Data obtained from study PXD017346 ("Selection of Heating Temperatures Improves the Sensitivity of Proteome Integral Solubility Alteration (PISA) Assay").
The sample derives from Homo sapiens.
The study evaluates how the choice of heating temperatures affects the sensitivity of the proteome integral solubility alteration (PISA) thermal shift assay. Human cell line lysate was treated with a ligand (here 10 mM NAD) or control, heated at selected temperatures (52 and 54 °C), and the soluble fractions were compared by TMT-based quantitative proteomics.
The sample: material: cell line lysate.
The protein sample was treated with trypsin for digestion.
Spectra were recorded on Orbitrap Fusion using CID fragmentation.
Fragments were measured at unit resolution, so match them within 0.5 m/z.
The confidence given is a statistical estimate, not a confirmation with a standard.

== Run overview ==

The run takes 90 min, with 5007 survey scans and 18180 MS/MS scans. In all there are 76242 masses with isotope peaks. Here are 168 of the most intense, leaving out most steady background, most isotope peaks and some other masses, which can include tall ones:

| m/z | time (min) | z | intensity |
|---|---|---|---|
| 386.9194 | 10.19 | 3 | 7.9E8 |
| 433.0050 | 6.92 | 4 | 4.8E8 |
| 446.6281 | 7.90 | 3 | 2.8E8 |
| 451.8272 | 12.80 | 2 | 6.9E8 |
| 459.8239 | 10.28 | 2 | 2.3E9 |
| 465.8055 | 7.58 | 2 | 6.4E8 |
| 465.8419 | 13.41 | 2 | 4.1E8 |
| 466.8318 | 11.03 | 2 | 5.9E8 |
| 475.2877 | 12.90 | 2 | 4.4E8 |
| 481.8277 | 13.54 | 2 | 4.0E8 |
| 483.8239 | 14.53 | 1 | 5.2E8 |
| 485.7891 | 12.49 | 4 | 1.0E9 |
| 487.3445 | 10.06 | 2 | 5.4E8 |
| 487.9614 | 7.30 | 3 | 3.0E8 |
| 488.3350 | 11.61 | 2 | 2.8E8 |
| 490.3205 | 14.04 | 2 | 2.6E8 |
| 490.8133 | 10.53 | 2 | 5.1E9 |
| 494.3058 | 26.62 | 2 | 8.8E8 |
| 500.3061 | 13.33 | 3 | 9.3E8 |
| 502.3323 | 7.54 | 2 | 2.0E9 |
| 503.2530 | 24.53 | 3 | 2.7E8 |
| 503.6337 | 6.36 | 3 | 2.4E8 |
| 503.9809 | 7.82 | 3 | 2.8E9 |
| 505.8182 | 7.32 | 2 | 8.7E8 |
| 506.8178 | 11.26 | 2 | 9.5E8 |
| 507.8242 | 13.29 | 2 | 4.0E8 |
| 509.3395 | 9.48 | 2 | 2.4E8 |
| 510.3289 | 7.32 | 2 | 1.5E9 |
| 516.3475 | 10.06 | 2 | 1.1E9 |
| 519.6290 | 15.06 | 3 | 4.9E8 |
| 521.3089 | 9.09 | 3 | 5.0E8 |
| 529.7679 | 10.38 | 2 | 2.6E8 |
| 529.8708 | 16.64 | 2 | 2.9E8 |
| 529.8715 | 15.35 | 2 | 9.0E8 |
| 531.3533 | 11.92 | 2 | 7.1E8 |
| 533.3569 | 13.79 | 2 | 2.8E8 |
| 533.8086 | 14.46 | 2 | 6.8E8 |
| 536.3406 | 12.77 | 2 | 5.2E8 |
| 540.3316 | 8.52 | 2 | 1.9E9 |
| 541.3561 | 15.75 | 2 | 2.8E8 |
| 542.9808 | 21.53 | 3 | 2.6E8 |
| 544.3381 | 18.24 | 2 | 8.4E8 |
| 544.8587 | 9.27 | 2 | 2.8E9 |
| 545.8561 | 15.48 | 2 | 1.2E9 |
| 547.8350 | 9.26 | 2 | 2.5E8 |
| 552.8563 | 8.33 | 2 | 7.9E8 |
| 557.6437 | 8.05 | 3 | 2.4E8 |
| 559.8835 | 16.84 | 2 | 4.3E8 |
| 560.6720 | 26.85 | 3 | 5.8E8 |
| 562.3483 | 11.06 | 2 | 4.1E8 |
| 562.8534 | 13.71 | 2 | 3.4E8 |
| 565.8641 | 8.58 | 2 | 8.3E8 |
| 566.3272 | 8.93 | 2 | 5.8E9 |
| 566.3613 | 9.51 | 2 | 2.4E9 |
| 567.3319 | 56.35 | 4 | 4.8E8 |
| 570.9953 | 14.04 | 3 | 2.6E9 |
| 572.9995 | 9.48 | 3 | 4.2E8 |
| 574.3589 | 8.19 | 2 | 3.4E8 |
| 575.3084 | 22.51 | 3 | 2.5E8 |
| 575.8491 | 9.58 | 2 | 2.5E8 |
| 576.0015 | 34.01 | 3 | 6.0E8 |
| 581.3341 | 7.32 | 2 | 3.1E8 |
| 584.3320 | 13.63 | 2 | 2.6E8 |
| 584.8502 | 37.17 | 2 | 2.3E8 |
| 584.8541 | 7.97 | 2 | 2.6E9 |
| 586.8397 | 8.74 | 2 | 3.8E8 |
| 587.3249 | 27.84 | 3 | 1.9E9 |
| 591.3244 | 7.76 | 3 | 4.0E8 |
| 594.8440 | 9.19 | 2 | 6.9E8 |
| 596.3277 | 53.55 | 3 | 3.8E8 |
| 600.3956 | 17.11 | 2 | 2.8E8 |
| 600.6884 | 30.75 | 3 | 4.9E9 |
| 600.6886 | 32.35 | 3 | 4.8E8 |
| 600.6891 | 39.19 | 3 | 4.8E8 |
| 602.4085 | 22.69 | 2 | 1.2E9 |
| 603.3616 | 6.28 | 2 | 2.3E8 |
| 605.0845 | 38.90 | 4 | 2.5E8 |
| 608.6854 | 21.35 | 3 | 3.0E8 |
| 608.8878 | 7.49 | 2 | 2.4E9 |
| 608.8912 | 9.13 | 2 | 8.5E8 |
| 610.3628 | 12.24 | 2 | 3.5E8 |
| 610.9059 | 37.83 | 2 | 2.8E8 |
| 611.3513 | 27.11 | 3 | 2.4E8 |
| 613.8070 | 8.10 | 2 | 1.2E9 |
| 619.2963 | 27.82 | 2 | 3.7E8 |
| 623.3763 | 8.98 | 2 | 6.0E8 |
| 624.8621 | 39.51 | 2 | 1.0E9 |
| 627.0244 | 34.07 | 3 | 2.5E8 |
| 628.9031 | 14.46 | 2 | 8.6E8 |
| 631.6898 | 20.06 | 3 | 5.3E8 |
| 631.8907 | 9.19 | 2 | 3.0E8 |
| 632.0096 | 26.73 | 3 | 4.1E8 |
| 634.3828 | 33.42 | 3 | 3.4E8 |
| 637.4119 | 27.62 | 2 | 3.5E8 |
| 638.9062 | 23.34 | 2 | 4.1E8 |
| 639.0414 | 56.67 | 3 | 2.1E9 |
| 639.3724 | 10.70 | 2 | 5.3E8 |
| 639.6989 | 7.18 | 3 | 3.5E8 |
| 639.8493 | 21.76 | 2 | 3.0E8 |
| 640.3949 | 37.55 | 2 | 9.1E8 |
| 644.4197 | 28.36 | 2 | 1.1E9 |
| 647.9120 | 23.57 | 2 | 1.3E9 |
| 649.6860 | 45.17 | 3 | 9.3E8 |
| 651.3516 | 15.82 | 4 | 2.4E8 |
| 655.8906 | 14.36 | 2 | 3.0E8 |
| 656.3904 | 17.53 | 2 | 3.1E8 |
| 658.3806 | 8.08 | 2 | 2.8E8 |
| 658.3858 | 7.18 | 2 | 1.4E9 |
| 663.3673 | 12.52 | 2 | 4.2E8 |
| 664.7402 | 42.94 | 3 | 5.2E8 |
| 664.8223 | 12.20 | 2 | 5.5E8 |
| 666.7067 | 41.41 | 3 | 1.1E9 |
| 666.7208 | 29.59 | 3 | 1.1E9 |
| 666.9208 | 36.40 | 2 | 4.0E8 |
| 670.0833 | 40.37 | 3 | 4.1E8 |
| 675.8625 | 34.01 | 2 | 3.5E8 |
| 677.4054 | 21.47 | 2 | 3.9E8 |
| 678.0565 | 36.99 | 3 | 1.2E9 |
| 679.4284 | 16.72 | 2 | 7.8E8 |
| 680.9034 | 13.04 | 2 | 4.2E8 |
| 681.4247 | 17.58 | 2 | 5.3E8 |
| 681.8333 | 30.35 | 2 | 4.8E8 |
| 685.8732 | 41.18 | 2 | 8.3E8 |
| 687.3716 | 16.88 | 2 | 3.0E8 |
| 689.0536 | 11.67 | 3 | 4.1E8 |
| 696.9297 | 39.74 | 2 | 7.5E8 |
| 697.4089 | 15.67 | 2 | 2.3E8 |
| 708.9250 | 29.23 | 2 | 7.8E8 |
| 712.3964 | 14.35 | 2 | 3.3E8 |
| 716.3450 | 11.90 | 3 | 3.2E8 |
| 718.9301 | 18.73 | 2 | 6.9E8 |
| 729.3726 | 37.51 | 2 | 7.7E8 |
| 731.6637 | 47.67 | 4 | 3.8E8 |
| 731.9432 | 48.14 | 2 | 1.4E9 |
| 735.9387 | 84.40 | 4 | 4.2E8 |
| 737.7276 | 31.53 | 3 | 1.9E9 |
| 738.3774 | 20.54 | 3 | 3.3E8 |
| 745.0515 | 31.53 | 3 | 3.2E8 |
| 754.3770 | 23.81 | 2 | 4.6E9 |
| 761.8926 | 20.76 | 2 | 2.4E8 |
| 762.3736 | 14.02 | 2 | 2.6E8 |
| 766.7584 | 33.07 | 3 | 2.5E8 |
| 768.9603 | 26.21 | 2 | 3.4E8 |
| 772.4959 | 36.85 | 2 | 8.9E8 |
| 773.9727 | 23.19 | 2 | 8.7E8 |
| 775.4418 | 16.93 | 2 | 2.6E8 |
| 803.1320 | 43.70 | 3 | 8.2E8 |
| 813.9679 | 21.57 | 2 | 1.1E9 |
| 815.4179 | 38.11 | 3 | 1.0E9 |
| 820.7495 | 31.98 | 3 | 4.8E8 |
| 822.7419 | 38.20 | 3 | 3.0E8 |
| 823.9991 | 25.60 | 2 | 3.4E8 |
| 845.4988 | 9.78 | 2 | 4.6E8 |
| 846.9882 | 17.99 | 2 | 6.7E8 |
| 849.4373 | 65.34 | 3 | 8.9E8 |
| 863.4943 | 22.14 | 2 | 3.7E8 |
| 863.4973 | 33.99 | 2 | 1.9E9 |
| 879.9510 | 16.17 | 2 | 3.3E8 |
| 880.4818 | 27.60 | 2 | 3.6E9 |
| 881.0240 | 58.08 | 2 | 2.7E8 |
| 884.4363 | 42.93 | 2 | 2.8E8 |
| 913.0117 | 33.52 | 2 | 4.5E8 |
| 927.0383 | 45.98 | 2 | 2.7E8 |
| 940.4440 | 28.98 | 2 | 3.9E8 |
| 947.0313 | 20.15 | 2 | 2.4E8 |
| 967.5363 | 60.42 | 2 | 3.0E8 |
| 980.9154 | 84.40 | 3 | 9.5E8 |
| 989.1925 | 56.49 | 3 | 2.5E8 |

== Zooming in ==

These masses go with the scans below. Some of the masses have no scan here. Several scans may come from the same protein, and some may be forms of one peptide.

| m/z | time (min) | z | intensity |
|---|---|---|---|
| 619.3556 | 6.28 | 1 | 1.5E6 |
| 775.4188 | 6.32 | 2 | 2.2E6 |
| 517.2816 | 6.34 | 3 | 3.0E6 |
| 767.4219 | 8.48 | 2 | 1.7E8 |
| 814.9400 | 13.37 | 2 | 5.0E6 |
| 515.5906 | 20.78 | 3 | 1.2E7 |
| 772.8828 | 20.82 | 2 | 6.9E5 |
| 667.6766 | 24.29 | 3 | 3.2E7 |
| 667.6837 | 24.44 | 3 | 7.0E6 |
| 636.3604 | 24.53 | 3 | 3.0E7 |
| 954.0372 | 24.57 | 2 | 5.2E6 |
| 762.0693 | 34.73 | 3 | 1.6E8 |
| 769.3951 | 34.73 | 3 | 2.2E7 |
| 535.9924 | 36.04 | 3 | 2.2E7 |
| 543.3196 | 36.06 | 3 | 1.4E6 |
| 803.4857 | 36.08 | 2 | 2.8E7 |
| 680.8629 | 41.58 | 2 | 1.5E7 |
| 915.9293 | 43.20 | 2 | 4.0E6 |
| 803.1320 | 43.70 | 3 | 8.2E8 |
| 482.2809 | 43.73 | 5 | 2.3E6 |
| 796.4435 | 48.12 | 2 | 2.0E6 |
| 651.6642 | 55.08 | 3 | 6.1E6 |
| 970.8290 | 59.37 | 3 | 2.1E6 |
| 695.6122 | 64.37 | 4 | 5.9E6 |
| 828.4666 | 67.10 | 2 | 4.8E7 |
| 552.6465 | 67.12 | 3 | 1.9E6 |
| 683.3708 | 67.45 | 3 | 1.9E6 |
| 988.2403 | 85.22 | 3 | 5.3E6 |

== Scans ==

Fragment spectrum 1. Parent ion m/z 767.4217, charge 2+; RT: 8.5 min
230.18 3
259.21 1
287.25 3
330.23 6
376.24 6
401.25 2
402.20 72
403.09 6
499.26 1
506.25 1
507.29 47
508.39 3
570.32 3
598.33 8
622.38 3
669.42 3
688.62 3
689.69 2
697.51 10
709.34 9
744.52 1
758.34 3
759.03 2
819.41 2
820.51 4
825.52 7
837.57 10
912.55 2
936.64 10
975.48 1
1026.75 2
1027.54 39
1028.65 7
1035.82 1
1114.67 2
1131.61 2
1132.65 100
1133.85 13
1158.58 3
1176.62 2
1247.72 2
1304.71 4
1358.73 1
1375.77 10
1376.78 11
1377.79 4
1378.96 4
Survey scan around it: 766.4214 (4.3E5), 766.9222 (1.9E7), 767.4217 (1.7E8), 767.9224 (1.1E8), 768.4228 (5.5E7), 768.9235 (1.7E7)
Marked peaks: y1 +K[TMT6plex] = 376.24; y2 +M = 507.29; y3 +D = 622.38; y4 +S = 709.34; y5 +Q = 837.57; y6 +V = 936.64; y8 +PV = 1132.65; b1 +[TMT6plex]-G = 287.25; b2 +D = 402.20; b3 +P = 499.26; b4 +V = 598.33; b5 +V = 697.51; b6 +Q = 825.52; b7 +S = 912.55; b8 +D = 1027.54; b9 +M = 1158.58; y5-H2O = 819.41; y5-NH3 = 820.51; y8-H2O = 1114.67; a1 = 259.21; a4 = 570.32; a5 = 669.42; precursor-H2O²⁺ = 758.34; b2 13C = 403.09; y2 13C = 508.39; b8 13C = 1028.65
Plausible peptides:
1) [TMT6plex]-GDPVVQSDMK[TMT6plex]	firm
Protein: Heat shock 70 kDa protein 1A (HSPA1A, P0DMV8)

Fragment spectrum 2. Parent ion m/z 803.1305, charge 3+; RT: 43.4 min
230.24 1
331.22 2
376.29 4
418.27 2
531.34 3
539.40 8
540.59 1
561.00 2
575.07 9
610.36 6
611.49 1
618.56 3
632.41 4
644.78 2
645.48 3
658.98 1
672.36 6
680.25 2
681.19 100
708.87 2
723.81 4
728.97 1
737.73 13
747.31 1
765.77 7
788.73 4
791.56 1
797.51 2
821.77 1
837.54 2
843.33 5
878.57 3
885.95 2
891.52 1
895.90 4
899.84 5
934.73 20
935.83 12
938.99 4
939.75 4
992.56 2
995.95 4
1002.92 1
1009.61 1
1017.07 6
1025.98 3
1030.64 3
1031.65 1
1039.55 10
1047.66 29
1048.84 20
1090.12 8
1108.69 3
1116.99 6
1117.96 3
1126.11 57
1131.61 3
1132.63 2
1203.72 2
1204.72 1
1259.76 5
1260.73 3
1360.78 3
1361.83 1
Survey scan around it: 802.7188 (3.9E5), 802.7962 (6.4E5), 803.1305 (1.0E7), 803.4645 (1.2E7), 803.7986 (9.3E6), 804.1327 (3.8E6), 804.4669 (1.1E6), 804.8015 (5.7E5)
Marked peaks: y1 +K[TMT6plex] = 376.29; y2 +Y = 539.40; y3 +A = 610.36; y5 +NL = 837.54; y6 +P = 934.73; y7 +L = 1047.66; y9 +PD = 1259.76; y11²⁺ +NR = 765.77; y14²⁺ +SFL = 938.99; y16²⁺ +SL = 1039.55; b1 +[TMT6plex]-T = 331.22; b2 +S = 418.27; b3 +L = 531.34; b6 +SFL = 878.57; b7 +N = 992.56; b8²⁺ +R = 575.07; b10 +PD = 1360.78; b10²⁺ = 681.19; b11²⁺ +L = 737.73; b14²⁺ +PNL = 899.84; y2 13C = 540.59; y3 13C = 611.49; y6 13C = 935.83; y7 13C = 1048.84; y9 13C = 1260.73; b10 13C = 1361.83
Plausible peptides:
1) [TMT6plex]-TSLSFLNRPDLPNLAYK[TMT6plex]	firm
Protein: Palmitoyl-protein thioesterase ABHD10, mitochondrial (ABHD10, Q9NUJ1)

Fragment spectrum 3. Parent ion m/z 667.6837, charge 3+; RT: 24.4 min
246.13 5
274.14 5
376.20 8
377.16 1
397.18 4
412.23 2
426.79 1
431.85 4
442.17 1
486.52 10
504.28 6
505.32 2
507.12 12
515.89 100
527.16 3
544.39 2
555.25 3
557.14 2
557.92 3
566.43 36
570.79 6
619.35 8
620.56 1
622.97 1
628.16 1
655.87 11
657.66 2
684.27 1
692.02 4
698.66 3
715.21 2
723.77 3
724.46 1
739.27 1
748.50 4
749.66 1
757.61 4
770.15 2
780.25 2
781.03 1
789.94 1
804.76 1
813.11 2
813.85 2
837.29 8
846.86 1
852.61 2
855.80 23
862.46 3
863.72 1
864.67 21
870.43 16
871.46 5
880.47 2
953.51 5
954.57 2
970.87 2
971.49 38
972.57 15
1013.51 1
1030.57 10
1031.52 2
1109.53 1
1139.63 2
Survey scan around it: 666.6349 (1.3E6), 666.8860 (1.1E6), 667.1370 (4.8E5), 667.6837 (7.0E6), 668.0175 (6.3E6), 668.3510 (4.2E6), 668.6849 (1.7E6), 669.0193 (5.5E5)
Marked peaks: y1 +K[TMT6plex] = 376.20; y2 +Q = 504.28; y3 +D = 619.35; y4 +E = 748.50; y5 +N = 862.46; y5²⁺ = 431.85; y7 +PA = 1030.57; y7²⁺ = 515.89; y8²⁺ +T = 566.43; y11²⁺ +DSL = 723.77; y14²⁺ +PAL = 864.67; b2 +C[Carbamidomethyl]I = 274.14; b5 +PAL = 555.25; b8 +DSL = 870.43; b9 +T = 971.49; b9²⁺ = 486.52; b11 +PA = 1139.63; b13²⁺ +NE = 692.02; b9-H2O = 953.51; a2 = 246.13; y14-H2O²⁺ or y14-NH3²⁺ = 855.80; y1 13C = 377.16; y2 13C = 505.32; y4 13C = 749.66; b8 13C = 871.46; b9-H2O 13C = 954.57; b9 13C = 972.57; y7 13C = 1031.52
Plausible peptides:
1) C[Carbamidomethyl]IPALDSLTPANEDQK[TMT6plex]	good
Protein: 60 kDa heat shock protein, mitochondrial (HSPD1, P10809)

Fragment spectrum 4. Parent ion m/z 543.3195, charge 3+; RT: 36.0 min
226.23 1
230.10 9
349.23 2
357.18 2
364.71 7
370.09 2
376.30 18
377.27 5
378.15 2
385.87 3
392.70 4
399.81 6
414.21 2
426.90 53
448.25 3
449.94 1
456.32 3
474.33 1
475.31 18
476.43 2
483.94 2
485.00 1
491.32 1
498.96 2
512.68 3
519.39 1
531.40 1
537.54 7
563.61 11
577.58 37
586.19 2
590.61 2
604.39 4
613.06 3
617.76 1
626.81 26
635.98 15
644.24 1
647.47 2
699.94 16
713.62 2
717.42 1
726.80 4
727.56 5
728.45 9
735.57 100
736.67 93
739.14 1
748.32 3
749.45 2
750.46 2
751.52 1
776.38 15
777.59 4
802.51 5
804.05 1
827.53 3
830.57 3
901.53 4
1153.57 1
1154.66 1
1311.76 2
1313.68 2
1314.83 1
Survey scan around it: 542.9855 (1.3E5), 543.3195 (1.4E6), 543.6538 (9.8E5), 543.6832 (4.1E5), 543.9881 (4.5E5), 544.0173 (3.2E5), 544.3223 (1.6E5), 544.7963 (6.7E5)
Marked peaks: nothing assigned
Plausible peptides: no reliable match

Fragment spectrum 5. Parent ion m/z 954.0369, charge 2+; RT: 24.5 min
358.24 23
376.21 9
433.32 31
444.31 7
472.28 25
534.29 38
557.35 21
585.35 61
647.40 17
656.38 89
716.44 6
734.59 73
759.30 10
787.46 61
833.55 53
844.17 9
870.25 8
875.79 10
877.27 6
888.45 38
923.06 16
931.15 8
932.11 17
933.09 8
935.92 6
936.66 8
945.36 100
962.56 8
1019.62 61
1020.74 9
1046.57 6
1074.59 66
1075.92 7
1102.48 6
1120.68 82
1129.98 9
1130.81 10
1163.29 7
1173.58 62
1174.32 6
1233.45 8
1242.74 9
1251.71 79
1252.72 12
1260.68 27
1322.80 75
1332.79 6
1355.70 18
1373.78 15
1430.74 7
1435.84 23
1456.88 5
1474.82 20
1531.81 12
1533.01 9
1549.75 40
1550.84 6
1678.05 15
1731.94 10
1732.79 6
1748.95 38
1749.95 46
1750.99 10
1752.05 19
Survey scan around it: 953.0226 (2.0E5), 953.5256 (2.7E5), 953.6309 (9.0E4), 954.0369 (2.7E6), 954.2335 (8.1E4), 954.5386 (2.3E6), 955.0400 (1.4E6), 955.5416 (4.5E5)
Marked peaks: y1 +K[TMT6plex] = 376.21; y2 +G = 433.32; y3 +T = 534.29; y4 +L = 647.40; y5 +S = 734.59; y6 +V = 833.55; y7 +E = 962.56; y8 +G = 1019.62; y9 +T = 1120.68; y10 +M = 1251.71; y11 +A = 1322.80; y12 +L = 1435.84; y13 +N = 1549.75; b1 +[TMT6plex]-Q = 358.24; b2 +N = 472.28; b3 +L = 585.35; b4 +A = 656.38; b5 +M = 787.46; b6 +T = 888.45; b8 +GE = 1074.59; b9 +V = 1173.58; b10 +S = 1260.68; b11 +L = 1373.78; b12 +T = 1474.82; b13 +G = 1531.81; y5-H2O = 716.44; b10-H2O = 1242.74; b11-H2O = 1355.70; b12-H2O = 1456.88; a2 = 444.31; a3 = 557.35; a8 = 1046.57; precursor-H2O²⁺ = 945.36; y8 13C = 1020.74; y10 13C = 1252.72; y13 13C = 1550.84
Plausible peptides:
1) [TMT6plex]-QNLAMTGEVSLTGK[TMT6plex]	firm
Protein: Lon protease homolog, mitochondrial (LONP1, P36776)

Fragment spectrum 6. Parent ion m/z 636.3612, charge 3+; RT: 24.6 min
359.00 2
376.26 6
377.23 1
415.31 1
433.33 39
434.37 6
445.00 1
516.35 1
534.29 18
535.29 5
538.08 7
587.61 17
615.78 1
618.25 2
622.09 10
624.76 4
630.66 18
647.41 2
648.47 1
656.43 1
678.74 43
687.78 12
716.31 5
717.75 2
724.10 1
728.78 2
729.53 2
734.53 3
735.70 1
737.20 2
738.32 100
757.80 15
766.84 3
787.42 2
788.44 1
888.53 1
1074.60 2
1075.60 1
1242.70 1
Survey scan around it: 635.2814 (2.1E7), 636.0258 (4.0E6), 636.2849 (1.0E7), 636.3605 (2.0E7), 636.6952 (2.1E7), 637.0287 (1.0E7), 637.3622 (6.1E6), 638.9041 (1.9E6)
Same neutral mass as scan 5, at another charge and at about the same time. The peaks in common include that scan's b4, b5, y1, y2, y3, y4 and y5.
Marked peaks: y1 +K[TMT6plex] = 376.26; y2 +G = 433.33; y3 +T = 534.29; y4 +L = 647.41; y5 +S = 734.53; b4 = 656.43; b5 +M = 787.42; b8²⁺ +TGE = 538.08; b9²⁺ +V = 587.61; b11²⁺ +SL = 687.78; b12²⁺ +T = 738.32; y5-H2O = 716.31; b10-H2O²⁺ = 622.09; b11-H2O²⁺ = 678.74; b13-H2O²⁺ or b13-NH3²⁺ = 757.80; y1 13C = 377.23; y2 13C = 434.37; y3 13C = 535.29; y5 13C = 735.70; b5 13C = 788.44
Plausible peptides:
1) [TMT6plex]-QNLAMTGEVSLTGK[TMT6plex]	firm
Protein: Lon protease homolog, mitochondrial (LONP1, P36776)

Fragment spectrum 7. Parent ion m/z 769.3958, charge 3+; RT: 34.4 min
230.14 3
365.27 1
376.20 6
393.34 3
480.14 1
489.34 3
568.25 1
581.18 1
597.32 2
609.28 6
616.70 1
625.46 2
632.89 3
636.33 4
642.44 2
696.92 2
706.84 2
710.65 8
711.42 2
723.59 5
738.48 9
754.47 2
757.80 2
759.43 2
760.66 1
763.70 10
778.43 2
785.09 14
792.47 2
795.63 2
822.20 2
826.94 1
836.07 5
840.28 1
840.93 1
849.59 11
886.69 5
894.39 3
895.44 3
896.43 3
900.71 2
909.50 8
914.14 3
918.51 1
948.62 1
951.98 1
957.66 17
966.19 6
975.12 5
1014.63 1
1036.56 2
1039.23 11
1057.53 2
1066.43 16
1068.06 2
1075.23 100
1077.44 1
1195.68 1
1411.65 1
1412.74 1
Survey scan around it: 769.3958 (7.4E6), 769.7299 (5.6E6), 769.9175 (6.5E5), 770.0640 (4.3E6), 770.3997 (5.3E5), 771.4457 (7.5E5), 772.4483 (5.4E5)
Marked peaks: nothing assigned
Plausible peptides: no peptide assigned

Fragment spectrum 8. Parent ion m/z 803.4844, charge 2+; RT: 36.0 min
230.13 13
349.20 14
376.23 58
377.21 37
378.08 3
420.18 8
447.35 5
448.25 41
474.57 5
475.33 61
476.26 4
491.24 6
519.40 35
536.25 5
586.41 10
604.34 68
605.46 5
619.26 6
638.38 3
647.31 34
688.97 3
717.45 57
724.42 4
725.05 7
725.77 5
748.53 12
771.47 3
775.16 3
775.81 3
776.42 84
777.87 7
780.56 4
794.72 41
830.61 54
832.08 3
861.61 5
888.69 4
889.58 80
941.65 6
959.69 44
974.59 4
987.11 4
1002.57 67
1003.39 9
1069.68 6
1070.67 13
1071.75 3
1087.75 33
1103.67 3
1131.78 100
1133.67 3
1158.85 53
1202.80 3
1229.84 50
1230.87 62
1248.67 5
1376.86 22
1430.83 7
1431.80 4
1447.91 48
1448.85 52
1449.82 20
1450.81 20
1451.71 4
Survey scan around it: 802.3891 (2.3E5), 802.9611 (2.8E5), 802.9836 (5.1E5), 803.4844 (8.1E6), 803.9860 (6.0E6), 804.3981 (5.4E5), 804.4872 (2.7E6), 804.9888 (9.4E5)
Marked peaks: y1 +K[TMT6plex] = 376.23; y2 +V = 475.33; y3 +E = 604.34; y4 +I = 717.45; y5 +L = 830.61; y6 +E = 959.69; y7 +Q = 1087.75; y8 +A = 1158.85; y9 +A = 1229.84; b2 +[TMT6plex]-FA = 448.25; b3 +A = 519.40; b4 +Q = 647.31; b5 +E = 776.42; b6 +L = 889.58; b7 +I = 1002.57; b8 +E = 1131.78; b9 +V = 1230.87; y3-H2O = 586.41; y6-H2O = 941.65; y7-H2O = 1069.68; y7-NH3 = 1070.67; a1 = 349.20; a2 = 420.18; a3 = 491.24; a4 = 619.26; a5 = 748.53; a6 = 861.61; a7 = 974.59; a8 = 1103.67; a9 = 1202.80; precursor-H2O²⁺ = 794.72; y2 13C = 476.26; y3 13C = 605.46; b7 13C = 1003.39; y7-NH3 13C = 1071.75
Plausible peptides:
1) [TMT6plex]-FAAQELIEVK[TMT6plex]	firm
Protein: N(6)-adenosine-methyltransferase catalytic subunit METTL3 (METTL3, Q86U44)

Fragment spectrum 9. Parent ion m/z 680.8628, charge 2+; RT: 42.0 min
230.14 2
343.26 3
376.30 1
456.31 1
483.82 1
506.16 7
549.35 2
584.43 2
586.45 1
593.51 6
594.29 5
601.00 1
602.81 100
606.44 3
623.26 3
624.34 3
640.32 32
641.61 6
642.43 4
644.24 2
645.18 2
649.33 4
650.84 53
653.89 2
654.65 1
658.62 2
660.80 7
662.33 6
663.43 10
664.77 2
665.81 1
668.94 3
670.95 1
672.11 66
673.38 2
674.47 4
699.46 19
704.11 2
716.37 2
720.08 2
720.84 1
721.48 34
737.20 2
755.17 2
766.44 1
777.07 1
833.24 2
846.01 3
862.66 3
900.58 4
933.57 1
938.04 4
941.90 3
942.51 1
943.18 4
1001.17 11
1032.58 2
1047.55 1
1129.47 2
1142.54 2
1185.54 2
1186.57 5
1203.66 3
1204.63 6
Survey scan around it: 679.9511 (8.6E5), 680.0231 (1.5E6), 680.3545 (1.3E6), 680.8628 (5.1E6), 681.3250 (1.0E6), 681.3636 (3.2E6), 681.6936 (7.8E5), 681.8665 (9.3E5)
Marked peaks: y5 = 640.32; b1 +[TMT6plex]-L = 343.26; b3 +LQ = 584.43; b4 +D[Cation:Na] = 721.48; b8 = 1186.57; y5-NH3 = 623.26; precursor-H2O²⁺ = 672.11
Plausible peptides:
1) [TMT6plex]-LLQDFFNGR, carrying a sodium ion in place of a proton (+21.982 Da) at an undetermined site	good
Protein: Heat shock 70 kDa protein 1A (HSPA1A, P0DMV8)

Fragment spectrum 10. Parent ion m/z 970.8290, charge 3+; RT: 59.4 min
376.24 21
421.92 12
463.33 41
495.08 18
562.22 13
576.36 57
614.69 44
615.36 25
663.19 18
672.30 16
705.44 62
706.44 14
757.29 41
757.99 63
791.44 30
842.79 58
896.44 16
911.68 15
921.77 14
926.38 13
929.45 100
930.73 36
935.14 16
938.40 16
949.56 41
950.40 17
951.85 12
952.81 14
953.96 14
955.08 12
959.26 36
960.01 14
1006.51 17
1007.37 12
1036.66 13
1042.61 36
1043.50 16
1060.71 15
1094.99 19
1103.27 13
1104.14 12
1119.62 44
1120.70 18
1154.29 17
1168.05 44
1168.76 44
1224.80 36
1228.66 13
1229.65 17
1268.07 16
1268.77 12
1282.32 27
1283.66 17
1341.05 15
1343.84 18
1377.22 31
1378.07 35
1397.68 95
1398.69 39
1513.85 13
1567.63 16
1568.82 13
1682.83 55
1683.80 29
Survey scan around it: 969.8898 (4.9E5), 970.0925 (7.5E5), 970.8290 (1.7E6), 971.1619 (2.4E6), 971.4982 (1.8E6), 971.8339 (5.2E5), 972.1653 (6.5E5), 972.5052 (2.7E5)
Marked peaks: y1 +K[TMT6plex] = 376.24; y2 +S = 463.33; y3 +L = 576.36; y4 +E = 705.44; y5²⁺ +H = 421.92; y6 +S = 929.45; y7 +L = 1042.61; y8 +W = 1228.66; y9 +D = 1343.84; y9²⁺ = 672.30; y11 +GL = 1513.85; y11²⁺ = 757.29; y13²⁺ +YD = 896.44; y17²⁺ = 1060.71; b3 +[TMT6plex]-TC[Carbamidomethyl]A = 562.22; b5 +TQ = 791.44; b7 +GT = 949.56; b8 +G = 1006.51; b9 +L = 1119.62; b11 +YD = 1397.68; b14 +GLD = 1682.83; b15²⁺ +W = 935.14; b19²⁺ = 1168.05; b20²⁺ +L = 1224.80; b21²⁺ +S = 1268.07; b18-NH3²⁺ or b18-H2O²⁺ = 1094.99; y4 13C = 706.44; b7 13C = 950.40; b8 13C = 1007.37; y7 13C = 1043.50; b9 13C = 1120.70; b11 13C = 1398.69; b14 13C = 1683.80
Plausible peptides:
1) [TMT6plex]-TC[Carbamidomethyl]ATQGTGLYDGLDWLSHELSK[TMT6plex]	firm
Protein: ADP-ribosylation factor 5 (ARF5, P84085)

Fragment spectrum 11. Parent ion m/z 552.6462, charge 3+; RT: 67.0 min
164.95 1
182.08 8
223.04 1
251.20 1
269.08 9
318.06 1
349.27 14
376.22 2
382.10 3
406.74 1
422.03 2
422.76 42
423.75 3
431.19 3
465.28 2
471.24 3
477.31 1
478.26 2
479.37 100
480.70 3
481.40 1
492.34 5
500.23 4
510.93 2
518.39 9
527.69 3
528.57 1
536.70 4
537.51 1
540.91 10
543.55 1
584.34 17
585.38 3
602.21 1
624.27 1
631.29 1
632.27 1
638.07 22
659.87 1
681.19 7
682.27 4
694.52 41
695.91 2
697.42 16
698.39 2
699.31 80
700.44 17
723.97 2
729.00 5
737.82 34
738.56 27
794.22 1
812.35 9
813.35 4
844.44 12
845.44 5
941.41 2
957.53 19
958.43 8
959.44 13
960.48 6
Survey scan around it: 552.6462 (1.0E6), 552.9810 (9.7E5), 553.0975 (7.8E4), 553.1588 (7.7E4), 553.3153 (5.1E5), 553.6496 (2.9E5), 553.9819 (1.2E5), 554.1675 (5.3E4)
Marked peaks: y1 +Y = 182.08; y2 +S = 269.08; y3 +L = 382.10; y6 +PGY = 699.31; y7 +I = 812.35; y8 +F = 959.44; b3 +[TMT6plex]-SPG = 471.24; b4 +I = 584.34; b5 +I = 697.42; b5²⁺ = 349.27; b6 +F = 844.44; b6²⁺ = 422.76; b7 +I = 957.53; b7²⁺ = 479.37; b10²⁺ +PGY = 638.07; b11²⁺ +L = 694.52; b12²⁺ +S = 737.82; y8-H2O = 941.41; b12-H2O²⁺ = 729.00; b4 13C = 585.38; b5 13C = 698.39; y6 13C = 700.44; y7 13C = 813.35; b6 13C = 845.44; b7 13C = 958.43; y8 13C = 960.48
Plausible peptides:
1) [TMT6plex]-SPGIIFIPGYLSY	firm
Protein: Palmitoyl-protein thioesterase ABHD10, mitochondrial (ABHD10, Q9NUJ1)

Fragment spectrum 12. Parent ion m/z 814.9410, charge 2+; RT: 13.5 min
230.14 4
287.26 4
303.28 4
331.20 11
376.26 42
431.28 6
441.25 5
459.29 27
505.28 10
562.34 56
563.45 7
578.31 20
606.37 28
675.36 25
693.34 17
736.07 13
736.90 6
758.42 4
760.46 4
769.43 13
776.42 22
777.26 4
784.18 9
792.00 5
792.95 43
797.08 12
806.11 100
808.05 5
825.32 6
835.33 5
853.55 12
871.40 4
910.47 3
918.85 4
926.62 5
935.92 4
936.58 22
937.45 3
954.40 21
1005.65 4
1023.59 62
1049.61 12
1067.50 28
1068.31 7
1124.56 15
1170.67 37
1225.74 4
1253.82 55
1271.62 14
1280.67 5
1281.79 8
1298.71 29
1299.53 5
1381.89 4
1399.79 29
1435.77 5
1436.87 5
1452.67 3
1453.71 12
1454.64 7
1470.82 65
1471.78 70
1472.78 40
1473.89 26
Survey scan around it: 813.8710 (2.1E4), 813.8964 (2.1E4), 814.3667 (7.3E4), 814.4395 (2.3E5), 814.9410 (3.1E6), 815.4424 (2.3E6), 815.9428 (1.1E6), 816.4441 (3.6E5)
Marked peaks: y1 +K[TMT6plex] = 376.26; y2 +E = 505.28; y3 +G = 562.34; y5 +TL = 776.42; y6 +C[Carbamidomethyl] = 936.58; y7 +S = 1023.59; y8 +F = 1170.67; y9 +Q = 1298.71; b1 +[TMT6plex]-T = 331.20; b2 +Q = 459.29; b3 +F = 606.37; b4 +S = 693.34; b5 +C[Carbamidomethyl] = 853.55; b6 +T = 954.40; b7 +L = 1067.50; b8 +G = 1124.56; y5-H2O = 758.42; y7-H2O = 1005.65; y9-H2O = 1280.67; b2-H2O = 441.25; b5-H2O = 835.33; b7-H2O = 1049.61; a1 = 303.28; a2 = 431.28; a3 = 578.31; a5 = 825.32; b4-H2O or y4 = 675.36; precursor-H2O²⁺ = 806.11; y3 13C = 563.45; y5 13C = 777.26; b7 13C = 1068.31; y9 13C = 1299.53
Plausible peptides:
1) [TMT6plex]-TQFSC[Carbamidomethyl]TLGEK[TMT6plex]	firm
Protein: Fatty acid-binding protein 5 (FABP5, Q01469)

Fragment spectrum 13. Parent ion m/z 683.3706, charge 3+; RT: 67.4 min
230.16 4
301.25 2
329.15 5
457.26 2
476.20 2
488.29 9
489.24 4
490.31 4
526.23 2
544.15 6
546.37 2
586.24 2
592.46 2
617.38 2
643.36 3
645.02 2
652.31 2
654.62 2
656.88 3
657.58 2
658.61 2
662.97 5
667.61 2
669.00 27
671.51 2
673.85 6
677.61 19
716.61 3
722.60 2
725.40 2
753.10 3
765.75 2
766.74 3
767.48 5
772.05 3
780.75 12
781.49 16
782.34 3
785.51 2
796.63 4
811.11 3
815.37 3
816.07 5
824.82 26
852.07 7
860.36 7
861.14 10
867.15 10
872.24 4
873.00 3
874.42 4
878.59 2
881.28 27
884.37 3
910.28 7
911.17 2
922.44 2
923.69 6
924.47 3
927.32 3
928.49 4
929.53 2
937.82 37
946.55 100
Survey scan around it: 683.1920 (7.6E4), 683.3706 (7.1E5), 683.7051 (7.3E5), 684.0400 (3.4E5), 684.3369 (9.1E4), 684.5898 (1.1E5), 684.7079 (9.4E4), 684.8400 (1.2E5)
Marked peaks: nothing assigned
Plausible peptides: unassigned

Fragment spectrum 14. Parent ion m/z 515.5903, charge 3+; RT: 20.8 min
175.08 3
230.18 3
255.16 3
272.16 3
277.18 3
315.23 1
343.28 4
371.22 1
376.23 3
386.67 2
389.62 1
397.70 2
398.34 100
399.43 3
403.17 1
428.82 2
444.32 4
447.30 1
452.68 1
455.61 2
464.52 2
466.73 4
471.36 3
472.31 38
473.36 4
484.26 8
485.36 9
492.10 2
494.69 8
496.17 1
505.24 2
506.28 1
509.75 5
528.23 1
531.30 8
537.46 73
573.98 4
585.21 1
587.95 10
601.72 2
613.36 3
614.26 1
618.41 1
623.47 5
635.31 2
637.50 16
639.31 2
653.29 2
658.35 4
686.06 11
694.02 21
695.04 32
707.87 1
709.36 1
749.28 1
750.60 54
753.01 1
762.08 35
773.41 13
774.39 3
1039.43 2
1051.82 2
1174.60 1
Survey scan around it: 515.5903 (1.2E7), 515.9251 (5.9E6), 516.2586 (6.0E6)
Marked peaks: y1 +R = 175.08; y2 +P = 272.16; y4 +LV = 484.26; y6²⁺ +C[Carbamidomethyl]E[Cation:Na] = 398.34; y8²⁺ +YD = 537.46; b1 +[TMT6plex]-I = 343.28; b2 +E = 472.31; b4 +YD = 750.60; b6²⁺ +C[Carbamidomethyl]E[Cation:Na] = 531.30; b7²⁺ +L = 587.95; b8²⁺ +V = 637.50; b9²⁺ +P = 686.06; y2-NH3 = 255.16; a2 = 444.32; precursor-H2O³⁺ = 509.75; b2 13C = 473.36
Plausible peptides:
1) [TMT6plex]-IEYDC[Carbamidomethyl]ELVPR plus a sodium ion in place of a proton (+21.982 Da), site not determined	good
Protein: Protein RCC2 (RCC2, Q9P258)

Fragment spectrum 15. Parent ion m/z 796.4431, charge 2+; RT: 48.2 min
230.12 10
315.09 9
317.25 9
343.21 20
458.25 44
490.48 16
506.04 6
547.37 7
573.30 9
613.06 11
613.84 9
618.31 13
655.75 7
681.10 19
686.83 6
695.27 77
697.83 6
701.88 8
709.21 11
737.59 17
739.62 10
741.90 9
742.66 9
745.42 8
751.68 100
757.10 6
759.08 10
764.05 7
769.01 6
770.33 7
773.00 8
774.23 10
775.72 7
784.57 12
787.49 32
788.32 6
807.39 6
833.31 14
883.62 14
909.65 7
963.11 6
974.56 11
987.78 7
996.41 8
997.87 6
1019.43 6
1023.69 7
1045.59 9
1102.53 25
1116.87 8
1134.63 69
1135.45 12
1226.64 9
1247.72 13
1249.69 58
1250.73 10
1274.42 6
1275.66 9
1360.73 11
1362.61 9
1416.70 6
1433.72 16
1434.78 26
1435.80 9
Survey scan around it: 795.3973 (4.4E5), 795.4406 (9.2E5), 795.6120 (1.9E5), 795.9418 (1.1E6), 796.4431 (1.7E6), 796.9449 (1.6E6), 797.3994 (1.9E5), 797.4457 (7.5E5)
Marked peaks: y4 = 458.25; y5 +D = 573.30; y8 +TNW = 974.56; y9 +A = 1045.59; y10 +G = 1102.53; y11 +F = 1249.69; b1 +[TMT6plex]-I = 343.21; b2 +F = 490.48; b3 +G = 547.37; b4 +A = 618.31; b6 +TN = 833.31; b7 +W = 1019.43; b8 +D = 1134.63; b9 +L = 1247.72; b10 +I = 1360.73; a1 = 315.09; precursor-H2O²⁺ = 787.49; b8 13C = 1135.45; y11 13C = 1250.73
Plausible peptides:
1) [TMT6plex]-IFGATNWDLIGR	firm
Protein: Protein RCC2 (RCC2, Q9P258)

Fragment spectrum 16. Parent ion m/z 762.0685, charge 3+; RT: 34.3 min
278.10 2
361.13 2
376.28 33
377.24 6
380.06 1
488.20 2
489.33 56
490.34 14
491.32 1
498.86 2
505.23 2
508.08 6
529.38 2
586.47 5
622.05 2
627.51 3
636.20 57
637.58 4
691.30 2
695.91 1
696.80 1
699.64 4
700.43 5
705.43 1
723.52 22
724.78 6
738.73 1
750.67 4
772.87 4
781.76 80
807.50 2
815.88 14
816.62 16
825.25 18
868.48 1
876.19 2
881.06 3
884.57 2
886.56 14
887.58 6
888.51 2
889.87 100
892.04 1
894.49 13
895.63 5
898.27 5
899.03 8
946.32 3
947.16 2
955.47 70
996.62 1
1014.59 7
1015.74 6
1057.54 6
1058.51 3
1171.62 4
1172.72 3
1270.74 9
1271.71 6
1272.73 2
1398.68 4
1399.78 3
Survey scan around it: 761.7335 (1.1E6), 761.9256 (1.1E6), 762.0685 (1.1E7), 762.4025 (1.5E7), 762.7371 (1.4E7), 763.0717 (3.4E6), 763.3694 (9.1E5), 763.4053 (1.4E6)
Marked peaks: y1 +K[TMT6plex] = 376.28; y2 +I = 489.33; y4 +SF = 723.52; y5 +Y = 886.56; y6 +Q = 1014.59; b6 = 894.49; b7 +Y = 1057.54; b7²⁺ = 529.38; b8 +N = 1171.62; b8²⁺ = 586.47; b9 +V = 1270.74; b9²⁺ = 636.20; b10 +Q = 1398.68; b11²⁺ +Y = 781.76; b12²⁺ +S = 825.25; b12-H2O²⁺ = 815.88; y1 13C = 377.24; y2 13C = 490.34; y5 13C = 887.58; b6 13C = 895.63; b7 13C = 1058.51; b8 13C = 1172.72; b9 13C = 1271.71; b10 13C = 1399.78
Plausible peptides:
1) [TMT6plex]-YSEEGVYNVQYSFIK[TMT6plex]	firm
Protein: Palmitoyl-protein thioesterase ABHD10, mitochondrial (ABHD10, Q9NUJ1)

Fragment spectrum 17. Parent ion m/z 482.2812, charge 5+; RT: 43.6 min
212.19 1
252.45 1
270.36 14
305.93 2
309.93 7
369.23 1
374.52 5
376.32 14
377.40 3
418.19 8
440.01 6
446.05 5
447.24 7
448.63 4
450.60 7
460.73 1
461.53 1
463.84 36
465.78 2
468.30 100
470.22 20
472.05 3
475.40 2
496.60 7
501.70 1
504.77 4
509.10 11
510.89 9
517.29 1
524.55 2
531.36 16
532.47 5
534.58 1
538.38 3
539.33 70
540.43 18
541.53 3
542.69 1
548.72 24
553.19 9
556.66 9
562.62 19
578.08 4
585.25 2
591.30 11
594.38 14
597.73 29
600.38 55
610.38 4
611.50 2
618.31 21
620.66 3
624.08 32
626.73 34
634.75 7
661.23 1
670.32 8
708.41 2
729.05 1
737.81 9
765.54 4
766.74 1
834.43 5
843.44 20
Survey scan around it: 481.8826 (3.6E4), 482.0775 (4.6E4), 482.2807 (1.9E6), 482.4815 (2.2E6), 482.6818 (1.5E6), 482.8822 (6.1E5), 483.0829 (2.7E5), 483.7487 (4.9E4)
Same neutral mass as scan 2, in a different charge state and at about the same time. The peaks in common include that scan's b2, b3, b11²⁺, y1, y2 and y3.
Marked peaks: y1 +K[TMT6plex] = 376.32; y2 +Y = 539.33; y2²⁺ = 270.36; y3 +A = 610.38; y10²⁺ = 708.41; y11³⁺ +N = 510.89; y13³⁺ +FL = 597.73; y14³⁺ +S = 626.73; b2 +[TMT6plex]-TS = 418.19; b3 +L = 531.36; b4 +S = 618.31; b11²⁺ = 737.81; b13²⁺ +PN = 843.44; b4-H2O = 600.38; y1 13C = 377.40; b3 13C = 532.47; y2 13C = 540.43; y3 13C = 611.50
Plausible peptides:
1) [TMT6plex]-TSLSFLNRPDLPNLAYK[TMT6plex]	firm
Protein: Palmitoyl-protein thioesterase ABHD10, mitochondrial (ABHD10, Q9NUJ1)

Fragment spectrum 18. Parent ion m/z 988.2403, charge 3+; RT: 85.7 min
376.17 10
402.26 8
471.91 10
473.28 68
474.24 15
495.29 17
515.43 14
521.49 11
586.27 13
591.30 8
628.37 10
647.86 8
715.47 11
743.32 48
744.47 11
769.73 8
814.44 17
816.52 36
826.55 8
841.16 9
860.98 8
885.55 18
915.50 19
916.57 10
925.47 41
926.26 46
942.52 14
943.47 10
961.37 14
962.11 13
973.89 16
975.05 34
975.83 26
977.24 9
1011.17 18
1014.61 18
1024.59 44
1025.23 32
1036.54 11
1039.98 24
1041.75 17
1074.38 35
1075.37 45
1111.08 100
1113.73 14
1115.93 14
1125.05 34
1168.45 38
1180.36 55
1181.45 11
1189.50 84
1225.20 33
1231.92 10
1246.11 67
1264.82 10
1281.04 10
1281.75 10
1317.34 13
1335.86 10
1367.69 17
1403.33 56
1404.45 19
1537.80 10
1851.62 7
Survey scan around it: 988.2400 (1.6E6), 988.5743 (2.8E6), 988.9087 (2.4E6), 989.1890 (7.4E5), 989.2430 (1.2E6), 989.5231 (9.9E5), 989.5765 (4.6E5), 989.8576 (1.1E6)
Marked peaks: y1 +K[TMT6plex] = 376.17; y2 +P = 473.28; y3 +I = 586.27; y4 +E = 715.47; y5 +T = 816.52; y6 +V = 915.50; y7 +V = 1014.61; y8 +V = 1113.73; y9 +E[Cation:Na] = 1264.82; y10 +A = 1335.86; y12 +TT = 1537.80; y12²⁺ = 769.73; y15²⁺ +SLL = 926.26; y16²⁺ +A = 961.37; y17²⁺ +V = 1011.17; y18²⁺ +G = 1039.98; y19²⁺ +A = 1075.37; y20²⁺ +A = 1111.08; y21²⁺ +D = 1168.45; y23²⁺ +LL = 1281.04; b2 +[TMT6plex]-TA = 402.26; b3 +L = 515.43; b4 +L = 628.37; b5 +D = 743.32; b6 +A = 814.44; b7 +A = 885.55; b8 +G = 942.52; b8²⁺ = 471.91; b9²⁺ +V = 521.49; b17²⁺ = 925.47; b18²⁺ +V = 975.05; b19²⁺ +V = 1024.59; b20²⁺ +V = 1074.38; b21²⁺ +T = 1125.05; b22²⁺ +E = 1189.50; b23²⁺ +I = 1246.11; b11-H2O²⁺ = 591.30; b12-H2O²⁺ = 647.86; b16-H2O²⁺ = 841.16; b22-H2O²⁺ = 1180.36; y2 13C = 474.24; b5 13C = 744.47; y6 13C = 916.57; b8 13C = 943.47
Plausible peptides:
1) [TMT6plex]-TALLDAAGVASLLTTAEVVVTEIPK[TMT6plex] and a sodium ion in place of a proton (+21.982 Da), position not fixed by the fragments	good
Protein: 60 kDa heat shock protein, mitochondrial (HSPD1, P10809)

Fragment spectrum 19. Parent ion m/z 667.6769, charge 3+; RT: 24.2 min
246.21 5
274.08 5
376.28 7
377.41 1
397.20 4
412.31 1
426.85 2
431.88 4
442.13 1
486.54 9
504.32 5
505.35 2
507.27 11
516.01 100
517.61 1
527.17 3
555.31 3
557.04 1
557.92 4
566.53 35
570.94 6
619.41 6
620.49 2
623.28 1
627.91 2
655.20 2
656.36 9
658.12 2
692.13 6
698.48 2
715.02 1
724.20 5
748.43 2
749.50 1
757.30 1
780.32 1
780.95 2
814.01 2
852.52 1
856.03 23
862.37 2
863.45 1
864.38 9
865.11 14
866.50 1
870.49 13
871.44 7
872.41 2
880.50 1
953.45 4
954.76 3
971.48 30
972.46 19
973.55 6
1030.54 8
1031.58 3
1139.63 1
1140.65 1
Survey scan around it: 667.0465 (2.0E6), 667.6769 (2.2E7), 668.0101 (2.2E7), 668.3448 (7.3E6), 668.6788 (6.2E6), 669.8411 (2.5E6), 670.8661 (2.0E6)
Same precursor as scan 3 and at about the same time. Recurring here: that scan's y3, y4, y5, y5²⁺, y7, y7²⁺, y8²⁺ and y14²⁺.
Marked peaks: y1 +K[TMT6plex] = 376.28; y2 +Q = 504.32; y3 +D = 619.41; y4 +E = 748.43; y5 +N = 862.37; y5²⁺ = 431.88; y7 +PA = 1030.54; y7²⁺ = 516.01; y8²⁺ +T = 566.53; y14²⁺ = 864.38; b2 +C[Carbamidomethyl]I = 274.08; b5 +PAL = 555.31; b8 +DSL = 870.49; b9 +T = 971.48; b9²⁺ = 486.54; b13²⁺ = 692.13; b9-H2O = 953.45; a2 = 246.21; y1 13C = 377.41; y2 13C = 505.35; y3 13C = 620.49; y4 13C = 749.50; y5 13C = 863.45; b8 13C = 871.44; b9 13C = 972.46; y7 13C = 1031.58
Plausible peptides:
1) C[Carbamidomethyl]IPALDSLTPANEDQK[TMT6plex]	firm
Protein: 60 kDa heat shock protein, mitochondrial (HSPD1, P10809)

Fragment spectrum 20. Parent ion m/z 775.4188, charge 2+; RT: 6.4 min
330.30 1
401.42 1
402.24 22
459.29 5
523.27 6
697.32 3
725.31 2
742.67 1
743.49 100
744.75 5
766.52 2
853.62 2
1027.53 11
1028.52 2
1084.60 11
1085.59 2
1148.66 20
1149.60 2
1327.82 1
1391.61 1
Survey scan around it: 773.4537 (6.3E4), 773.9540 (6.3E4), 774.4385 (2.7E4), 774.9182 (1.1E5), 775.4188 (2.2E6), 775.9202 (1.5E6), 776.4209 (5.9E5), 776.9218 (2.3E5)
Compared with scan 1, this peptide measures about 15.99 Da heavier. Recurring here: that scan's b2, b5 and b8. Moved by the same mass: that scan's y2 to 523.27, y4 to 725.31, y8 to 1148.66.
Marked peaks: y2 +M[Oxidation]K[TMT6plex] = 523.27; y4 +SD = 725.31; y8 = 1148.66; b2 +[TMT6plex]-GD = 402.24; b5 +PVV = 697.32; b8 +QSD = 1027.53; precursor-H2O²⁺ = 766.52; b8 13C = 1028.52; y8 13C = 1149.60
Plausible peptides:
1) [TMT6plex]-GDPVVQSDM[Oxidation]K[TMT6plex]	good
Protein: Heat shock 70 kDa protein 1A (HSPA1A, P0DMV8)

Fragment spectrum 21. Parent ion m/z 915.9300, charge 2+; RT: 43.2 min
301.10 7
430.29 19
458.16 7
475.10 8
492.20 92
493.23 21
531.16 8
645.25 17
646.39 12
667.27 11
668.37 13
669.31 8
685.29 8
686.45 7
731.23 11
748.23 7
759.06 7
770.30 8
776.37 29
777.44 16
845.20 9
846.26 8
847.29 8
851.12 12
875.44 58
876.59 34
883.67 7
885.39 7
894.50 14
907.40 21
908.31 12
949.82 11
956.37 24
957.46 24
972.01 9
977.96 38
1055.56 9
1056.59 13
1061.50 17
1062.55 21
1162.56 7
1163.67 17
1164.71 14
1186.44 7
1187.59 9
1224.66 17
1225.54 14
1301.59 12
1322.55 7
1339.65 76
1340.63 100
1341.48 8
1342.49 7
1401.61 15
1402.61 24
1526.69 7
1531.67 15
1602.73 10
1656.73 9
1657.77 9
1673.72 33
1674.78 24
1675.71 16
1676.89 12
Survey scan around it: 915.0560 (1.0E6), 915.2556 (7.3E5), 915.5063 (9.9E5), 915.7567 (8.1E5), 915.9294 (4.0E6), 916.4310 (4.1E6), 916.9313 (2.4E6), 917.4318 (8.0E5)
Marked peaks: y3 +WMR = 492.20; y5 +YD = 770.30; y6 +W = 956.37; y7 +V = 1055.56; y8 +M = 1186.44; y10 +TN = 1401.61; b1 +[TMT6plex]-A = 301.10; b2 +E = 430.29; b3 +T = 531.16; b4 +N = 645.25; b5 +M = 776.37; b6 +V = 875.44; b7 +W = 1061.50; b8 +Y = 1224.66; b9 +D = 1339.65; b11 +WM = 1656.73; y3-NH3 = 475.10; b9-NH3 = 1322.55; a5 = 748.23; y3 13C = 493.23; b5 13C = 777.44; b6 13C = 876.59; b8 13C = 1225.54; b11 13C = 1657.77
Plausible peptides:
1) [TMT6plex]-AETNMVWYDWMR	firm
Protein: Xaa-Pro aminopeptidase 3 (XPNPEP3, Q9NQH7)

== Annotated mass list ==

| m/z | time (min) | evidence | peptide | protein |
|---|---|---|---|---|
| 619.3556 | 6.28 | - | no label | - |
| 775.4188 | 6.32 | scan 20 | [TMT6plex]-GDPVVQSDM[Oxidation]K[TMT6plex] | HSPA1A |
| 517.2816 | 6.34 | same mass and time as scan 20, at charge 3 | [TMT6plex]-GDPVVQSDM[Oxidation]K[TMT6plex] | HSPA1A |
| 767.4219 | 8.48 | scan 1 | [TMT6plex]-GDPVVQSDMK[TMT6plex] | HSPA1A |
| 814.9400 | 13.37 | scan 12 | [TMT6plex]-TQFSC[Carbamidomethyl]TLGEK[TMT6plex] | FABP5 |
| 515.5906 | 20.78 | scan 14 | [TMT6plex]-IEYDC[Carbamidomethyl]ELVPR and a sodium ion in place of a proton (+21.982 Da), position not fixed by the fragments | RCC2 |
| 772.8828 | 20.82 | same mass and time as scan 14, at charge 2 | [TMT6plex]-IEYDC[Carbamidomethyl]ELVPR, carrying a sodium ion in place of a proton (+21.982 Da) at an undetermined site | RCC2 |
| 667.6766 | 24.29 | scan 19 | C[Carbamidomethyl]IPALDSLTPANEDQK[TMT6plex] | HSPD1 |
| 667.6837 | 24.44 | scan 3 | C[Carbamidomethyl]IPALDSLTPANEDQK[TMT6plex] | HSPD1 |
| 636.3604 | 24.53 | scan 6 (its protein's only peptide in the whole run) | [TMT6plex]-QNLAMTGEVSLTGK[TMT6plex] | LONP1 (rests on one peptide) |
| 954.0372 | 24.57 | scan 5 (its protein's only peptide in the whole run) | [TMT6plex]-QNLAMTGEVSLTGK[TMT6plex] | LONP1 (rests on one peptide) |
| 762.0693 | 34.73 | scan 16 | [TMT6plex]-YSEEGVYNVQYSFIK[TMT6plex] | ABHD10 |
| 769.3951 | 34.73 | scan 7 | no label | - |
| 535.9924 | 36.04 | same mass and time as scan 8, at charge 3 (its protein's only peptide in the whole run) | [TMT6plex]-FAAQELIEVK[TMT6plex] | METTL3 (rests on one peptide) |
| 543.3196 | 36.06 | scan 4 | no label | - |
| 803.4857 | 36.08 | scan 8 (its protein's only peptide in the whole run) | [TMT6plex]-FAAQELIEVK[TMT6plex] | METTL3 (rests on one peptide) |
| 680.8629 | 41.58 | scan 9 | [TMT6plex]-LLQDFFNGR plus a sodium ion in place of a proton (+21.982 Da), site not determined | HSPA1A |
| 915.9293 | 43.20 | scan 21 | [TMT6plex]-AETNMVWYDWMR | XPNPEP3 |
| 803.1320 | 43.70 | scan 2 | [TMT6plex]-TSLSFLNRPDLPNLAYK[TMT6plex] | ABHD10 |
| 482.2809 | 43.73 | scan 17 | [TMT6plex]-TSLSFLNRPDLPNLAYK[TMT6plex] | ABHD10 |
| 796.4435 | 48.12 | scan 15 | [TMT6plex]-IFGATNWDLIGR | RCC2 |
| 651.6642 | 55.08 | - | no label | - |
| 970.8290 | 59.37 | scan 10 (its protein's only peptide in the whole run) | [TMT6plex]-TC[Carbamidomethyl]ATQGTGLYDGLDWLSHELSK[TMT6plex] | ARF5 (rests on one peptide) |
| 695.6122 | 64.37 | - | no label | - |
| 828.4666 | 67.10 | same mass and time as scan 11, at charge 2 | [TMT6plex]-SPGIIFIPGYLSY | ABHD10 |
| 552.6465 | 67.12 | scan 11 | [TMT6plex]-SPGIIFIPGYLSY | ABHD10 |
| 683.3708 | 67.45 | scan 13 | no label | - |
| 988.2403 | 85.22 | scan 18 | [TMT6plex]-TALLDAAGVASLLTTAEVVVTEIPK[TMT6plex] with a sodium ion in place of a proton (+21.982 Da) (unlocalised) | HSPD1 |

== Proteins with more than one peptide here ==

- Scans 1, 9 and 20: 2 peptides of Heat shock 70 kDa protein 1A (HSPA1A, P0DMV8). These scans cover residues 79-88 and 349-357 of its 641 residues.
- Scans 2, 11, 16 and 17: 3 peptides of Palmitoyl-protein thioesterase ABHD10, mitochondrial (ABHD10, Q9NUJ1). These scans cover residues 53-69, 75-87 and 209-223 of its 306 residues.
- Scans 3, 18 and 19: 2 peptides of 60 kDa heat shock protein, mitochondrial (HSPD1, P10809). These scans cover residues 447-462 and 527-551 of its 573 residues.
- Scans 14 and 15: 2 peptides of Protein RCC2 (RCC2, Q9P258). These scans cover residues 108-119 and 301-310 of its 522 residues.